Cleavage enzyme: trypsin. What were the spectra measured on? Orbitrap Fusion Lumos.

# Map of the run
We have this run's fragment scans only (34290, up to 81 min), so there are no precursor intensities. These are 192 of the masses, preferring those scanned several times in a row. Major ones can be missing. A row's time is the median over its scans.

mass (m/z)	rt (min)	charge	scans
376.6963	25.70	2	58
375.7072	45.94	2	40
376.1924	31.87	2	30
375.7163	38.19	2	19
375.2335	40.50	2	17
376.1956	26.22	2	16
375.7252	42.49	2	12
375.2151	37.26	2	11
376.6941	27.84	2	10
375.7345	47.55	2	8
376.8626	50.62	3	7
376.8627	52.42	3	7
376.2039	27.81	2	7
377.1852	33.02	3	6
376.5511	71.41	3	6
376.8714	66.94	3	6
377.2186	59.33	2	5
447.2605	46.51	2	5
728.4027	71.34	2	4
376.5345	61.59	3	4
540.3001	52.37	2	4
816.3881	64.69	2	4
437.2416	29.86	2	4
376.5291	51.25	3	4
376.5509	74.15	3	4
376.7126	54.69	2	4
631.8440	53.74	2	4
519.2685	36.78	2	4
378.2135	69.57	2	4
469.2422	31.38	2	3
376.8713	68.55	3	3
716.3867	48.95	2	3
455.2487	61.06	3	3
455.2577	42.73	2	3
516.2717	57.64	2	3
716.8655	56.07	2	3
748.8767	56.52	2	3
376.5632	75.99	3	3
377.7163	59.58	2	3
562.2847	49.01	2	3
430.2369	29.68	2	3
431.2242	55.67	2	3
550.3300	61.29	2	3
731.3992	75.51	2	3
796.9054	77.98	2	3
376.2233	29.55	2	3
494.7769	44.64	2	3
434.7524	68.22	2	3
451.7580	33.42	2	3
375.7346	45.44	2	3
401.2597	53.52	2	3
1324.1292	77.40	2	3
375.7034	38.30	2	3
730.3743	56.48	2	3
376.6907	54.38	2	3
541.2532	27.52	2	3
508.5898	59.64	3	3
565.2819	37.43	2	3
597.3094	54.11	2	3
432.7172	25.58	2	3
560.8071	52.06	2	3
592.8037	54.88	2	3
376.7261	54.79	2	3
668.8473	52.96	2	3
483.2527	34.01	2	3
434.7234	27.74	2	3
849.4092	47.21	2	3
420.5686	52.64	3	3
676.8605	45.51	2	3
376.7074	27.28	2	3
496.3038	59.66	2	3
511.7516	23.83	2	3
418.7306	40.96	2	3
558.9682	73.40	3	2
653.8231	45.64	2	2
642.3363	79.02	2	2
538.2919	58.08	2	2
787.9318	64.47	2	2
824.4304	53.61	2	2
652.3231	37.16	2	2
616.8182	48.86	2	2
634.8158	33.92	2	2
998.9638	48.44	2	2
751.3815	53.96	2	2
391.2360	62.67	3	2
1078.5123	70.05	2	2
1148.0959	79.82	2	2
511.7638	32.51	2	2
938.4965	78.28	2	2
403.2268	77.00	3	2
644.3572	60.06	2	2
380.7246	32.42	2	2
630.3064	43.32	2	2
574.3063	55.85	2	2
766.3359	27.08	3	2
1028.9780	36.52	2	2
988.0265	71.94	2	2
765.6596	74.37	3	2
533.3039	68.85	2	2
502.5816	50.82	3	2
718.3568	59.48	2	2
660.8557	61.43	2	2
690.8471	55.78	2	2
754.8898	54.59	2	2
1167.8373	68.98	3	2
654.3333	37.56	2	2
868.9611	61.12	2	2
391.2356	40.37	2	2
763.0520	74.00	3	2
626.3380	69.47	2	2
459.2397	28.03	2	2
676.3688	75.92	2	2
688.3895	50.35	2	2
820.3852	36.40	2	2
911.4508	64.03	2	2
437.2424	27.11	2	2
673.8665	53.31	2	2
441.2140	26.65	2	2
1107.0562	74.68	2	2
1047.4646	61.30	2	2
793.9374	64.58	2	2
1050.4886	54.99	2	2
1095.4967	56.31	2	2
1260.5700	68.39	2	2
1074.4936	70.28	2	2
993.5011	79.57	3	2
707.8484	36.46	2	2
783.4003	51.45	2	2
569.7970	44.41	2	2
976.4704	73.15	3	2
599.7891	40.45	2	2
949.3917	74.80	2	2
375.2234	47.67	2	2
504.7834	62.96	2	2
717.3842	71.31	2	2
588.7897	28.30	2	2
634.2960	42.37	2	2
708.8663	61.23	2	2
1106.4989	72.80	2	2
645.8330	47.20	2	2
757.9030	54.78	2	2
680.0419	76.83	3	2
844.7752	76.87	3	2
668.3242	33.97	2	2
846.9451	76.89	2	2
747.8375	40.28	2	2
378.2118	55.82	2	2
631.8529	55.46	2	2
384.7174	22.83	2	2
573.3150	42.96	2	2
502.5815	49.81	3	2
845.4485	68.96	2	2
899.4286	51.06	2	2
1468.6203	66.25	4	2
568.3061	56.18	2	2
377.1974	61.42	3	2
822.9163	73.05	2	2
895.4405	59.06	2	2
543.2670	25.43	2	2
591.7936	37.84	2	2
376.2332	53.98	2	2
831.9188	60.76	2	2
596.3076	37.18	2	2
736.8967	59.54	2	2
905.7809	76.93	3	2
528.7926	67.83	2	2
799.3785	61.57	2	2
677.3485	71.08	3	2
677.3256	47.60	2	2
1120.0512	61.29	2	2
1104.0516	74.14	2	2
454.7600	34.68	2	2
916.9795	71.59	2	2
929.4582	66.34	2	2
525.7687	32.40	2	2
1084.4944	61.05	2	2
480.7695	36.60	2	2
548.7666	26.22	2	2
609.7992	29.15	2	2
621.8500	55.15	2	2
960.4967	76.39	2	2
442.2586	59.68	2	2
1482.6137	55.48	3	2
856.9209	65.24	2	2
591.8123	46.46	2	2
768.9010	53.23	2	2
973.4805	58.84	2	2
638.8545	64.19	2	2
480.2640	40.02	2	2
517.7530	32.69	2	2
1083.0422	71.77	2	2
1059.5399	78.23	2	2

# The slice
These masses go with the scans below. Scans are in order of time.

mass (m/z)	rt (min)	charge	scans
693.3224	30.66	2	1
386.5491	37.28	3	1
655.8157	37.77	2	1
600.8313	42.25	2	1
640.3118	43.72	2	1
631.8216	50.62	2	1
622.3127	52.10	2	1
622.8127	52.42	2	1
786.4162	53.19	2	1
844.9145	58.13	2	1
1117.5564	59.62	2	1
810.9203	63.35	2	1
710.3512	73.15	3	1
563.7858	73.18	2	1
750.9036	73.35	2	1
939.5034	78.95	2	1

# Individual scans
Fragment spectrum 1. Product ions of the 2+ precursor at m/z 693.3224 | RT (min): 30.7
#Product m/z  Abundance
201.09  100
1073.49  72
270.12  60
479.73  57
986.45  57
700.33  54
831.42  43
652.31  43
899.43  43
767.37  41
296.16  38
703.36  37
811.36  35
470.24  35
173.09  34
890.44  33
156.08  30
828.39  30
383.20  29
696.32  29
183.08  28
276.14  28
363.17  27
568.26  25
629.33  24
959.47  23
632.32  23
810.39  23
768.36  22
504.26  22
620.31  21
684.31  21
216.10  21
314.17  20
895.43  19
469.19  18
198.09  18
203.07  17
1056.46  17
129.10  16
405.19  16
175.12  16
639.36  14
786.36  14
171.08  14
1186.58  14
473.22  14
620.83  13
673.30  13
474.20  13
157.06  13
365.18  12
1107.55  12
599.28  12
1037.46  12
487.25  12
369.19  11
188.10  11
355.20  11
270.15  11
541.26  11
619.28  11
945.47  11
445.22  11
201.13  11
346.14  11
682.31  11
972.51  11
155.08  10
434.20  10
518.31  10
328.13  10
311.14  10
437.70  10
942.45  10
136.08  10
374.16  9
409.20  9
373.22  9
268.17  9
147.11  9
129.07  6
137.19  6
Peptide candidates:
* QSFQQAQVM[Oxidation]M[Oxidation]R | firm
Peak identities:
175.12: y1+
469.19: y3+
568.26: y4+
696.32: y5+
767.37: y6+
895.43: y7+
216.10: b2+
363.17: b3+
619.28: b5+
405.19: y3-CH4SO+
504.26: y4-CH4SO+
632.32: y5-CH4SO+
703.36: y6-CH4SO+
831.42: y7-CH4SO+
959.47: y8-CH4SO+
198.09: b2-H2O+
346.14: b3-NH3+
473.22: b4-H2O+
474.20: b4-NH3+
673.30: b6-NH3+
899.43: b8-H2O+
188.10: a2+
684.31: precursor-H2O++

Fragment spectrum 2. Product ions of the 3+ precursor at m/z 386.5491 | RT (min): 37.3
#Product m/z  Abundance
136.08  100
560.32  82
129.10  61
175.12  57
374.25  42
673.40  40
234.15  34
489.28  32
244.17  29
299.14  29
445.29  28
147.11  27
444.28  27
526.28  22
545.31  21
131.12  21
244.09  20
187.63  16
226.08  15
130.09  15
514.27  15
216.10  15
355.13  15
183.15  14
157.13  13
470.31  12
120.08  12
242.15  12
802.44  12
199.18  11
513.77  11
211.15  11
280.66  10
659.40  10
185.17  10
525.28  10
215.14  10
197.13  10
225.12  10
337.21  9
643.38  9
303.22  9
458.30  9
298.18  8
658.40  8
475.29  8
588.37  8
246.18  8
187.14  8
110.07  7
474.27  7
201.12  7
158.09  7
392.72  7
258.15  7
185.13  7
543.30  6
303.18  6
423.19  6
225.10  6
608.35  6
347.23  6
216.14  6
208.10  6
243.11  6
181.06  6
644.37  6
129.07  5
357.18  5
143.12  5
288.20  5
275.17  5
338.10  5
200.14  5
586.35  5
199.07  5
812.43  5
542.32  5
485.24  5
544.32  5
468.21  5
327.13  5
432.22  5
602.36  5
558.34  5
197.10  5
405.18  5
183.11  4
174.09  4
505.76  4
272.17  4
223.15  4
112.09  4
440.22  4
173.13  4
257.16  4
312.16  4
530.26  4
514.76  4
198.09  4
Peptide candidates:
* IQDQIDAAKR | fair
* IQDIQDAAKR | speculative
These differ by one swap of neighbours.
Peak identities (first sequence):
175.12: y1+
303.22: y2+
374.25: y3+
187.63: y3++
445.29: y4+
223.15: y4++
560.32: y5+
280.66: y5++
673.40: y6+
337.21: y6++
242.15: b2+
357.18: b3+
485.24: b4+
158.09: y1-NH3+
392.72: y7-NH3++
513.77: y9-H2O++
514.27: y9-NH3++
225.12: b2-NH3+
468.21: b4-NH3+
112.09: Imm-R-NH3

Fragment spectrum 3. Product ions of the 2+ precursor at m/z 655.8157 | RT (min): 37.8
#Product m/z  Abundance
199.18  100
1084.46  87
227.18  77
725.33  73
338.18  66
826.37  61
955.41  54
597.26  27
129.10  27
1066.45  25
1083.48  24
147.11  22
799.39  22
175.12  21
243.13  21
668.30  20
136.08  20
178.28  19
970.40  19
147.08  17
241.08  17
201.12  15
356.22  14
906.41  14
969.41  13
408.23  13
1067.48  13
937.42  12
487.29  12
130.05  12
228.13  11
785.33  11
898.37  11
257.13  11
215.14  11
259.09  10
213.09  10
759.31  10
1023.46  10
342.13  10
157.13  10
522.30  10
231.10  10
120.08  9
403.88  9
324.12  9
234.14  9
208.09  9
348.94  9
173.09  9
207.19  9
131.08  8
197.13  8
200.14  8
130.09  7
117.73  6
Peptide candidates:
* LLEETGAGSDYR | firm
Peak identities:
175.12: y1+
338.18: y2+
597.26: y5+
668.30: y6+
725.33: y7+
826.37: y8+
955.41: y9+
1084.46: y10+
227.18: b2+
356.22: b3+
1066.45: y10-H2O+
199.18: a2+
213.09: internal ET-H2O
215.14: internal LE-CO
231.10: internal ET
241.08: internal EE-H2O
243.13: internal LE
259.09: internal EE
136.08: Imm-Y

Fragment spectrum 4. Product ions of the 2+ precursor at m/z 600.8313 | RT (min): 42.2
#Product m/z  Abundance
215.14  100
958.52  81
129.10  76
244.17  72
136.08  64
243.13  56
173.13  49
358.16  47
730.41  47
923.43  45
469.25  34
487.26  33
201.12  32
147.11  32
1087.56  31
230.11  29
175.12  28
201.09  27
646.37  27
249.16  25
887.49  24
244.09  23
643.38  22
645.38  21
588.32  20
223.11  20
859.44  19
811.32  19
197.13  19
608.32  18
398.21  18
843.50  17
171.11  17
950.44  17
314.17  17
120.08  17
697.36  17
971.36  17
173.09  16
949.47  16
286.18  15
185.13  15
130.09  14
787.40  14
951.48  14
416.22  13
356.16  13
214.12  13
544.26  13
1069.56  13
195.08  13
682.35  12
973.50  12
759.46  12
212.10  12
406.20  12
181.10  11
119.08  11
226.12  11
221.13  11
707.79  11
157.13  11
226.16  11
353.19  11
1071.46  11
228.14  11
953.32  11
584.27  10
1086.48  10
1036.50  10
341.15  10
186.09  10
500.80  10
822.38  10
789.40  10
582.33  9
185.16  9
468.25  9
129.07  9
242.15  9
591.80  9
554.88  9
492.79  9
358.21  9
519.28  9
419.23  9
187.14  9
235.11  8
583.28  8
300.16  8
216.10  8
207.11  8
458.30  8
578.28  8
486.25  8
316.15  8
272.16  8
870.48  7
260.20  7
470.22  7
Peptide candidates:
* IEDLSGQTIPK | firm
Peak identities:
147.11: y1+
244.17: y2+
458.30: y4+
643.38: y6+
730.41: y7+
843.50: y8+
958.52: y9+
1087.56: y10+
243.13: b2+
358.16: b3+
129.10: y1-H2O+
130.09: y1-NH3+
226.16: y2-H2O+
1069.56: y10-H2O+
215.14: a2+
316.15: internal DLS

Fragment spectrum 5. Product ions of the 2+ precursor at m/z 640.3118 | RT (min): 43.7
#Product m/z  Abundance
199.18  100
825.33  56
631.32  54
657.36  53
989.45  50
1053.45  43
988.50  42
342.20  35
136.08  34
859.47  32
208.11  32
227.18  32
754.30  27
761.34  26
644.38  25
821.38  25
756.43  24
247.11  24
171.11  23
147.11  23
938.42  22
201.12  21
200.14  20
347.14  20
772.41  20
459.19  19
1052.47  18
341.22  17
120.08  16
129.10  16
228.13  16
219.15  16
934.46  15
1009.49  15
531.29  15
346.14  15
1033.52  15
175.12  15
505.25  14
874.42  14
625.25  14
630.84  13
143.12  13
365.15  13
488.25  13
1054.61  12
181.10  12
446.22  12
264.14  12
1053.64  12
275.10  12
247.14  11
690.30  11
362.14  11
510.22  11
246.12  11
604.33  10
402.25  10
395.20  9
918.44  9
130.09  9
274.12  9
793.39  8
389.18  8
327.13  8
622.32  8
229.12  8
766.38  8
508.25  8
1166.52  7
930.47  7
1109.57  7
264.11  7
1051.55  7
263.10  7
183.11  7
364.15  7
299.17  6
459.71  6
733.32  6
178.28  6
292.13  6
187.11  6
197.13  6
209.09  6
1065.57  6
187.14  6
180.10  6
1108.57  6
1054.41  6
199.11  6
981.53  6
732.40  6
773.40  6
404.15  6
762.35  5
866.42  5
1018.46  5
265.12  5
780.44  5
Peptide candidates:
* LIN[Deamidated]LAEDDM[Oxidation]TK | firm
Peak identities:
147.11: y1+
395.20: y3+
510.22: y4+
625.25: y5+
754.30: y6+
825.33: y7+
938.42: y8+
1053.45: y9+
1166.52: y10+
227.18: b2+
342.20: b3+
129.10: y1-H2O+
130.09: y1-NH3+
690.30: y6-CH4SO+
761.34: y7-CH4SO+
874.42: y8-CH4SO+
989.45: y9-CH4SO+
199.18: a2+

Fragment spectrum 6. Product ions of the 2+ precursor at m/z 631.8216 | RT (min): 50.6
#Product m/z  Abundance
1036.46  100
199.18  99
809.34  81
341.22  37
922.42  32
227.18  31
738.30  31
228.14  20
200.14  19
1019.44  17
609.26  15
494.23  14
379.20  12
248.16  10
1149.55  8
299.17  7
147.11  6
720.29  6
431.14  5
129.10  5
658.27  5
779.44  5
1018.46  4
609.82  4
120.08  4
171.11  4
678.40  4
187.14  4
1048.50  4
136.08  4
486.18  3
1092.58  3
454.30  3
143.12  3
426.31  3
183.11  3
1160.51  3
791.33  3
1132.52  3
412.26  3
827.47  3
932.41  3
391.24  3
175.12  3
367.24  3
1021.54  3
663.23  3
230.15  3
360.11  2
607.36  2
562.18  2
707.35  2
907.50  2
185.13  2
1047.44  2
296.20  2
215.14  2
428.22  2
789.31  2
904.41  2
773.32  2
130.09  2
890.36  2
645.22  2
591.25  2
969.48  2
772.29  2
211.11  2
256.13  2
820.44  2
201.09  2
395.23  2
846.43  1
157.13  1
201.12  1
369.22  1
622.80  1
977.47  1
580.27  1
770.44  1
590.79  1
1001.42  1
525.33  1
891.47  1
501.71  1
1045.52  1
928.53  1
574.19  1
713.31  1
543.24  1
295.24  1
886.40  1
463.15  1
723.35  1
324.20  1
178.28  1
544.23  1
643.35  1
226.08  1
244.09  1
Compared with scan 5, this peptide measures about 16.98 Da lighter. Shared peaks include that scan's b2+ and y1+. Shifted by that mass: scan 5's y9+ to 1036.46, y10+ to 1149.55.
Peptide candidates:
* LINLAEDDMTK | firm
Peak identities:
147.11: y1+
248.16: y2+
379.20: y3+
494.23: y4+
609.26: y5+
738.30: y6+
809.34: y7+
922.42: y8+
1036.46: y9+
1149.55: y10+
227.18: b2+
341.22: b3+
454.30: b4+
129.10: y1-H2O+
130.09: y1-NH3+
230.15: y2-H2O+
591.25: y5-H2O+
720.29: y6-H2O+
791.33: y7-H2O+
904.41: y8-H2O+
1018.46: y9-H2O+
1019.44: y9-NH3+
1132.52: y10-NH3+
324.20: b3-NH3+
199.18: a2+
426.31: a4+
157.13: internal LA-CO
185.13: internal LA
200.14: internal IN-CO
201.09: internal AE
228.14: internal IN
299.17: internal NLA
360.11: internal EDD
412.26: internal INLA
428.22: internal NLAE
431.14: internal AEDD
463.15: internal DDMT

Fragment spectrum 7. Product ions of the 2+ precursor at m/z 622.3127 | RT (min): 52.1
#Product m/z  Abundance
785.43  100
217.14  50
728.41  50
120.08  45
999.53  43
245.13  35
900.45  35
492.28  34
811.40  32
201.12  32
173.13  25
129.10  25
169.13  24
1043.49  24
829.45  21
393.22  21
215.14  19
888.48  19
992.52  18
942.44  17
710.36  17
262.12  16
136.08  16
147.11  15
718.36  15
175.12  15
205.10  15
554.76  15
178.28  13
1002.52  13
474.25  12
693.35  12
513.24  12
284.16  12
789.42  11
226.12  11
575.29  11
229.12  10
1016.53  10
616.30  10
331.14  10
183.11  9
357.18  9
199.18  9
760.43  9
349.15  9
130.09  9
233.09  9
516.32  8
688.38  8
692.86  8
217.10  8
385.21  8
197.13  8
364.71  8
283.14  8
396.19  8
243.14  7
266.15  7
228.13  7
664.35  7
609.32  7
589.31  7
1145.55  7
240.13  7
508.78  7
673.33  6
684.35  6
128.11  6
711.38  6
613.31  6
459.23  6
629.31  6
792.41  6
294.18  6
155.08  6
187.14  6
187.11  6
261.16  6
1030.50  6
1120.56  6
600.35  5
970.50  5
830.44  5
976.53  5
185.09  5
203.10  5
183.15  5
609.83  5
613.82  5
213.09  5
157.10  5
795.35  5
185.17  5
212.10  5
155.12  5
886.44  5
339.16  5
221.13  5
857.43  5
Peptide candidates:
* VTTMTSMPTFK | firm
Peak identities:
147.11: y1+
294.18: y2+
492.28: y4+
710.36: y6+
811.40: y7+
942.44: y8+
1043.49: y9+
201.12: b2+
129.10: y1-H2O+
130.09: y1-NH3+
513.24: y9-H2O++
183.11: b2-H2O+
284.16: b3-H2O+
173.13: a2+
613.31: precursor-H2O++
120.08: Imm-F

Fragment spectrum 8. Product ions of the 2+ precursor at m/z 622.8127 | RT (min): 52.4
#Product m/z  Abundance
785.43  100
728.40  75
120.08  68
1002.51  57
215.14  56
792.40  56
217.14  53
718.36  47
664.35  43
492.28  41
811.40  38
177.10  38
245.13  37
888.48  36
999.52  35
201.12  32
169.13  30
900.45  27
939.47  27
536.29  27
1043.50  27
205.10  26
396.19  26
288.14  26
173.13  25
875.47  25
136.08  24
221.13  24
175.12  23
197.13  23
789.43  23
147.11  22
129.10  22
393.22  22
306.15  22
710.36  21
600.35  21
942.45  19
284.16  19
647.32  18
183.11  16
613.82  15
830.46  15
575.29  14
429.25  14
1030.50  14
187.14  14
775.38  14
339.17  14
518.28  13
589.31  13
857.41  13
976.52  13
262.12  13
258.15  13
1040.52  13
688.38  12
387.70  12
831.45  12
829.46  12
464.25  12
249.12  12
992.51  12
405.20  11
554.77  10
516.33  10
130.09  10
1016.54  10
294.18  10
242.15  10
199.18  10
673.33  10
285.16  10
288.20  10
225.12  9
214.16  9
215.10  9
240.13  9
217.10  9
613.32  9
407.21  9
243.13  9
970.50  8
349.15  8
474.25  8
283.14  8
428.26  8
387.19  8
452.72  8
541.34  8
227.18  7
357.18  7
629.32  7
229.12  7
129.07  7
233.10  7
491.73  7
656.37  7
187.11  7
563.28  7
Peptide candidates:
* GFTFQQTM[Oxidation]IR | firm
Peak identities:
175.12: y1+
288.20: y2+
536.29: y4+
664.35: y5+
792.40: y6+
939.47: y7+
1040.52: y8+
205.10: b2+
306.15: b3+
518.28: y4-H2O+
600.35: y5-CH4SO+
647.32: y5-NH3+
728.40: y6-CH4SO+
775.38: y6-NH3+
387.70: y6-H2O++
875.47: y7-CH4SO+
976.52: y8-CH4SO+
288.14: b3-H2O+
177.10: a2+
396.19: internal FTF
120.08: Imm-F

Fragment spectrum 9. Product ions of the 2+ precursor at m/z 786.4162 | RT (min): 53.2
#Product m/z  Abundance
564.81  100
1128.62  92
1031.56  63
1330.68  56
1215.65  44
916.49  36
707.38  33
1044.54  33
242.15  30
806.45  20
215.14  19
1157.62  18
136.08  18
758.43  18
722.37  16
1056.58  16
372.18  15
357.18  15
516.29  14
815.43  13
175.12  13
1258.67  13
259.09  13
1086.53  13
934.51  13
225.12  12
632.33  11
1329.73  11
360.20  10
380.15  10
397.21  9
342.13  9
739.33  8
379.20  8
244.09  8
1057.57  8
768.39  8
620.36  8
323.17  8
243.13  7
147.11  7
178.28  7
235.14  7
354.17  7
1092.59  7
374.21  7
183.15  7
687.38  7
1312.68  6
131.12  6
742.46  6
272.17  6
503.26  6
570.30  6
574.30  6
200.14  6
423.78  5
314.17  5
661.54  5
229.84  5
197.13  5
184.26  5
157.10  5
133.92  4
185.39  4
Peptide candidates:
* IQDSPPQVSFIGQR | firm
Peak identities:
175.12: y1+
360.20: y3+
620.36: y5+
707.38: y6+
806.45: y7+
934.51: y8+
1031.56: y9+
516.29: y9++
1128.62: y10+
564.81: y10++
1215.65: y11+
1330.68: y12+
242.15: b2+
357.18: b3+
225.12: b2-NH3+
244.09: internal QD
323.17: internal PPQ

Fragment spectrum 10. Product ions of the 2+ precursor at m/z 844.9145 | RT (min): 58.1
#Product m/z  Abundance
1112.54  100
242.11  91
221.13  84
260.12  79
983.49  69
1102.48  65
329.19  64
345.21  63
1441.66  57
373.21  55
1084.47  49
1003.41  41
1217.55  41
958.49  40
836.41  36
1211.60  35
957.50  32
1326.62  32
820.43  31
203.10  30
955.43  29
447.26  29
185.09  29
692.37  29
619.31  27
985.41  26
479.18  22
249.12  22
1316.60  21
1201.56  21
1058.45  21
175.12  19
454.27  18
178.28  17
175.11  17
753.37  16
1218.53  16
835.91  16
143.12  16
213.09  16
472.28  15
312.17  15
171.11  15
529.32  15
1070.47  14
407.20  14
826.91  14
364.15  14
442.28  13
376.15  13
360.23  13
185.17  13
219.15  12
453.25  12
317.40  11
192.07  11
Peptide candidates:
* TTGIVFDSGDGVSHTVP | good
Peak identities:
453.25: y4+
955.43: y10+
1070.47: y11+
1217.55: y12+
1316.60: y13+
203.10: b2+
260.12: b3+
373.21: b4+
472.28: b5+
185.09: b2-H2O+
242.11: b3-H2O+
454.27: b5-H2O+
175.11: a2+
345.21: a4+
835.91: precursor-H2O++
836.41: precursor-NH3++
360.23: internal IVF

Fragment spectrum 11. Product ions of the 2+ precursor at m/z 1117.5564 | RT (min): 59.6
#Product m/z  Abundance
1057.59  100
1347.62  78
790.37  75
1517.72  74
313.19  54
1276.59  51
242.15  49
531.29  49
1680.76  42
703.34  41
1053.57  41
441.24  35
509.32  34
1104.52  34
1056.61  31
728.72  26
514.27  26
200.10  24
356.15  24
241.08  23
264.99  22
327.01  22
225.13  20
Peptide candidates:
* AGIAQLYGIAGDTNVSGDQQQK | firm
Peak identities:
531.29: y4+
703.34: y6+
790.37: y7+
1104.52: y10+
1276.59: y12+
1347.62: y13+
1517.72: y15+
1680.76: y16+
242.15: b3+
313.19: b4+
441.24: b5+
514.27: y4-NH3+
200.10: internal AQ

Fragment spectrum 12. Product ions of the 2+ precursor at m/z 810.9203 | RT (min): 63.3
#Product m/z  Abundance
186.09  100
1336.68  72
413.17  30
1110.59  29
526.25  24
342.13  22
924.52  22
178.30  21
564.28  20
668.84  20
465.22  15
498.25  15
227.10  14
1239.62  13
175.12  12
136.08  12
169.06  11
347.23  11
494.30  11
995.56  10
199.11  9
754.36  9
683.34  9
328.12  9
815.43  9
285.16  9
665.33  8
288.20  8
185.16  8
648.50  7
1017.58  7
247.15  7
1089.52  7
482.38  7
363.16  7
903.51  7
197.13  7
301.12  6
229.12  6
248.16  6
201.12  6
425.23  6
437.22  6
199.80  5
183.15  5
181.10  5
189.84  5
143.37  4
Peptide candidates:
* ANVPEDALPGYFVTK | firm
Peak identities:
248.16: y2+
347.23: y3+
494.30: y4+
924.52: y8+
995.56: y9+
1110.59: y10+
1239.62: y11+
1336.68: y12+
668.84: y12++
186.09: b2+
285.16: b3+
169.06: b2-NH3+
197.13: internal VP
199.11: internal PE-CO
201.12: internal VT
227.10: internal PE
247.15: internal FV
342.13: internal PED
413.17: internal PEDA
465.22: internal PGYF
526.25: internal PEDAL
564.28: internal PGYFV
665.33: internal PGYFVT
136.08: Imm-Y

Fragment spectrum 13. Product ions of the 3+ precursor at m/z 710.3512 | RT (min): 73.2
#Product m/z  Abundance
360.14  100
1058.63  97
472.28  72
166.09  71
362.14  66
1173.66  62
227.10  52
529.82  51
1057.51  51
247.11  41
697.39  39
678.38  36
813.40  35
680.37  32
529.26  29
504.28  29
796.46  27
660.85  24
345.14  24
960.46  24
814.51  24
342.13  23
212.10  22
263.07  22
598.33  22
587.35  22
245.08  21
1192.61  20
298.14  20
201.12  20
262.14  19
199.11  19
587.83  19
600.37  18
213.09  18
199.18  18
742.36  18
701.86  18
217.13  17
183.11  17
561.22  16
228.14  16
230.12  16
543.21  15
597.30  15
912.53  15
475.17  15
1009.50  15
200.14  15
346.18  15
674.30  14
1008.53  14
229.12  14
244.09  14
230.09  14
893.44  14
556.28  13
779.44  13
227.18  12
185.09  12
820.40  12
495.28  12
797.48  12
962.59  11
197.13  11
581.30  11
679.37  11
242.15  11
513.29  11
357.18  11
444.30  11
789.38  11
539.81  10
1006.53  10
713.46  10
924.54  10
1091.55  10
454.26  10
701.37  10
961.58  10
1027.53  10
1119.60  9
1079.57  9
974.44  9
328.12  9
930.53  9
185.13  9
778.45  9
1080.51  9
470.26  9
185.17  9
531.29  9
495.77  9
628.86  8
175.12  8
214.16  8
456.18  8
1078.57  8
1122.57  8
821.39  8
Peptide candidates:
* QLIDQVVQTALSETQDPED | good
Peak identities:
360.14: y3+
475.17: y4+
242.15: b2+
470.26: b4+
598.33: b5+
697.39: b6+
796.46: b7+
245.08: y2-H2O+
342.13: y3-H2O+
581.30: b5-NH3+
679.37: b6-H2O+
680.37: b6-NH3+
778.45: b7-H2O+
779.44: b7-NH3+
1008.53: b9-NH3+
1079.57: b10-NH3+
214.16: a2+

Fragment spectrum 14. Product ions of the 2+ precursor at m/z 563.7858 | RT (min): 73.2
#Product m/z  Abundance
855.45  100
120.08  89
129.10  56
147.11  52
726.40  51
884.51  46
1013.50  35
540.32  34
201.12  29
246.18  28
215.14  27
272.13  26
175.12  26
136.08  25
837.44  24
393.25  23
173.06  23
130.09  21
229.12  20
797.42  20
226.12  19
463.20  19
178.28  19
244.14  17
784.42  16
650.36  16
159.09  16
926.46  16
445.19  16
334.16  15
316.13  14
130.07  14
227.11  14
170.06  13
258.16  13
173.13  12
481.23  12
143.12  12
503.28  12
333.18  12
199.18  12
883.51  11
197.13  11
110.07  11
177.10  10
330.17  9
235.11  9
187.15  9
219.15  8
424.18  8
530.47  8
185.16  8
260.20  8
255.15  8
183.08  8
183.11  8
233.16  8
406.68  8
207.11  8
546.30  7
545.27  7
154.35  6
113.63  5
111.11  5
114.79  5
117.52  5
Peptide candidates:
* DGVEWFFVK | firm
Peak identities:
147.11: y1+
246.18: y2+
393.25: y3+
540.32: y4+
726.40: y5+
855.45: y6+
173.06: b2+
272.13: b3+
129.10: y1-H2O+
130.09: y1-NH3+
837.44: y6-H2O+
445.19: internal EWF-H2O
463.20: internal EWF
481.23: internal WFF
120.08: Imm-F
159.09: Imm-W

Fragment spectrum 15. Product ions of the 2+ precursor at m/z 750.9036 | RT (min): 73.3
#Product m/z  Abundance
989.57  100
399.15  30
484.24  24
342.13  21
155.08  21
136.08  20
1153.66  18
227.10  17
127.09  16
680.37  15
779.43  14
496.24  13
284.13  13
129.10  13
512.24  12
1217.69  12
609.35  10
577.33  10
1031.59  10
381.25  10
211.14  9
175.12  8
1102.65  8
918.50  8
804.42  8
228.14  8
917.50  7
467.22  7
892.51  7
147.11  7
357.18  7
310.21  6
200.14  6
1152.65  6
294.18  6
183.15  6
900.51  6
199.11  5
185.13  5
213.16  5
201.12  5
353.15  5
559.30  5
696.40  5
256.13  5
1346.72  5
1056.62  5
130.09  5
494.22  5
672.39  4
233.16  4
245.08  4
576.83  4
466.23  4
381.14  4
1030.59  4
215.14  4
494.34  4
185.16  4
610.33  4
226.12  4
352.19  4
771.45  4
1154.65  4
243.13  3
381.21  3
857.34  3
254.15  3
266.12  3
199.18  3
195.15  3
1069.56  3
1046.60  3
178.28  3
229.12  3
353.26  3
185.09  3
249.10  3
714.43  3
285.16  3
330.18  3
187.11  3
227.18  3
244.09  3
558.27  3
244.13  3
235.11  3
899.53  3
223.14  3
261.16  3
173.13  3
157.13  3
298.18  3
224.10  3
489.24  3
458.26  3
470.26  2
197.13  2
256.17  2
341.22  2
Peptide candidates:
* GPEDLPLVAIDSFK | firm
Peak identities:
147.11: y1+
294.18: y2+
496.24: y4+
680.37: y6+
779.43: y7+
892.51: y8+
989.57: y9+
1102.65: y10+
1217.69: y11+
609.35: y11++
1346.72: y12+
155.08: b2+
284.13: b3+
399.15: b4+
512.24: b5+
129.10: y1-H2O+
130.09: y1-NH3+
266.12: b3-H2O+
381.14: b4-H2O+
494.22: b5-H2O+
127.09: a2+
256.13: a3+
484.24: a5+
157.13: internal AI-CO
183.15: internal LP-CO
185.13: internal AI
185.16: internal LV-CO
199.11: internal PE-CO
201.12: internal DL-CO
211.14: internal LP
213.16: internal LV
227.10: internal PE
229.12: internal DL
235.11: internal SF
245.08: internal ED
310.21: internal PLV
342.13: internal PED
381.25: internal PLVA
494.34: internal PLVAI

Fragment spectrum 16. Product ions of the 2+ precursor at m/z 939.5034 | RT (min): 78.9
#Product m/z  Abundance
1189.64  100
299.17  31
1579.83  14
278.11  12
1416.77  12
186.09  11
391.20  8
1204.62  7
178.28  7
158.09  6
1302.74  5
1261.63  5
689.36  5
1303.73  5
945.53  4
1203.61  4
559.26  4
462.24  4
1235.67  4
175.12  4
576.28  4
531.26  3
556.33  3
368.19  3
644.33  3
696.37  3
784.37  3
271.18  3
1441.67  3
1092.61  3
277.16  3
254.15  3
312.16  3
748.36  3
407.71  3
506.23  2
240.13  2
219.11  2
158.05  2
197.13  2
Peptide candidates:
* NAIYNIPFFLENLGPR | firm
Peak identities:
175.12: y1+
556.33: y5+
945.53: y8+
1189.64: y10+
1302.74: y11+
1416.77: y12+
1579.83: y13+
186.09: b2+
299.17: b3+
462.24: b4+
576.28: b5+
689.36: b6+
312.16: y3-NH3+
559.26: b5-NH3+
158.09: a2+
271.18: a3+
277.16: internal IY
278.11: internal YN
391.20: internal IYN

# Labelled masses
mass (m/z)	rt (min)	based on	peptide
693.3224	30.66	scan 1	QSFQQAQVM[Oxidation]M[Oxidation]R
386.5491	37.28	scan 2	IQDQIDAAKR (uncertain)
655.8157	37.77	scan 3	LLEETGAGSDYR
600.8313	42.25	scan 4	IEDLSGQTIPK
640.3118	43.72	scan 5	LIN[Deamidated]LAEDDM[Oxidation]TK
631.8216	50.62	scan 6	LINLAEDDMTK
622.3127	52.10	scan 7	VTTMTSMPTFK
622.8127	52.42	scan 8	GFTFQQTM[Oxidation]IR
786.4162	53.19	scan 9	IQDSPPQVSFIGQR
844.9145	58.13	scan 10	TTGIVFDSGDGVSHTVP
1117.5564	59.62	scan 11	AGIAQLYGIAGDTNVSGDQQQK
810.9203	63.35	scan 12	ANVPEDALPGYFVTK
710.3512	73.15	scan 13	QLIDQVVQTALSETQDPED
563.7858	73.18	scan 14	DGVEWFFVK
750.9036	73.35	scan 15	GPEDLPLVAIDSFK
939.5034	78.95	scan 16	NAIYNIPFFLENLGPR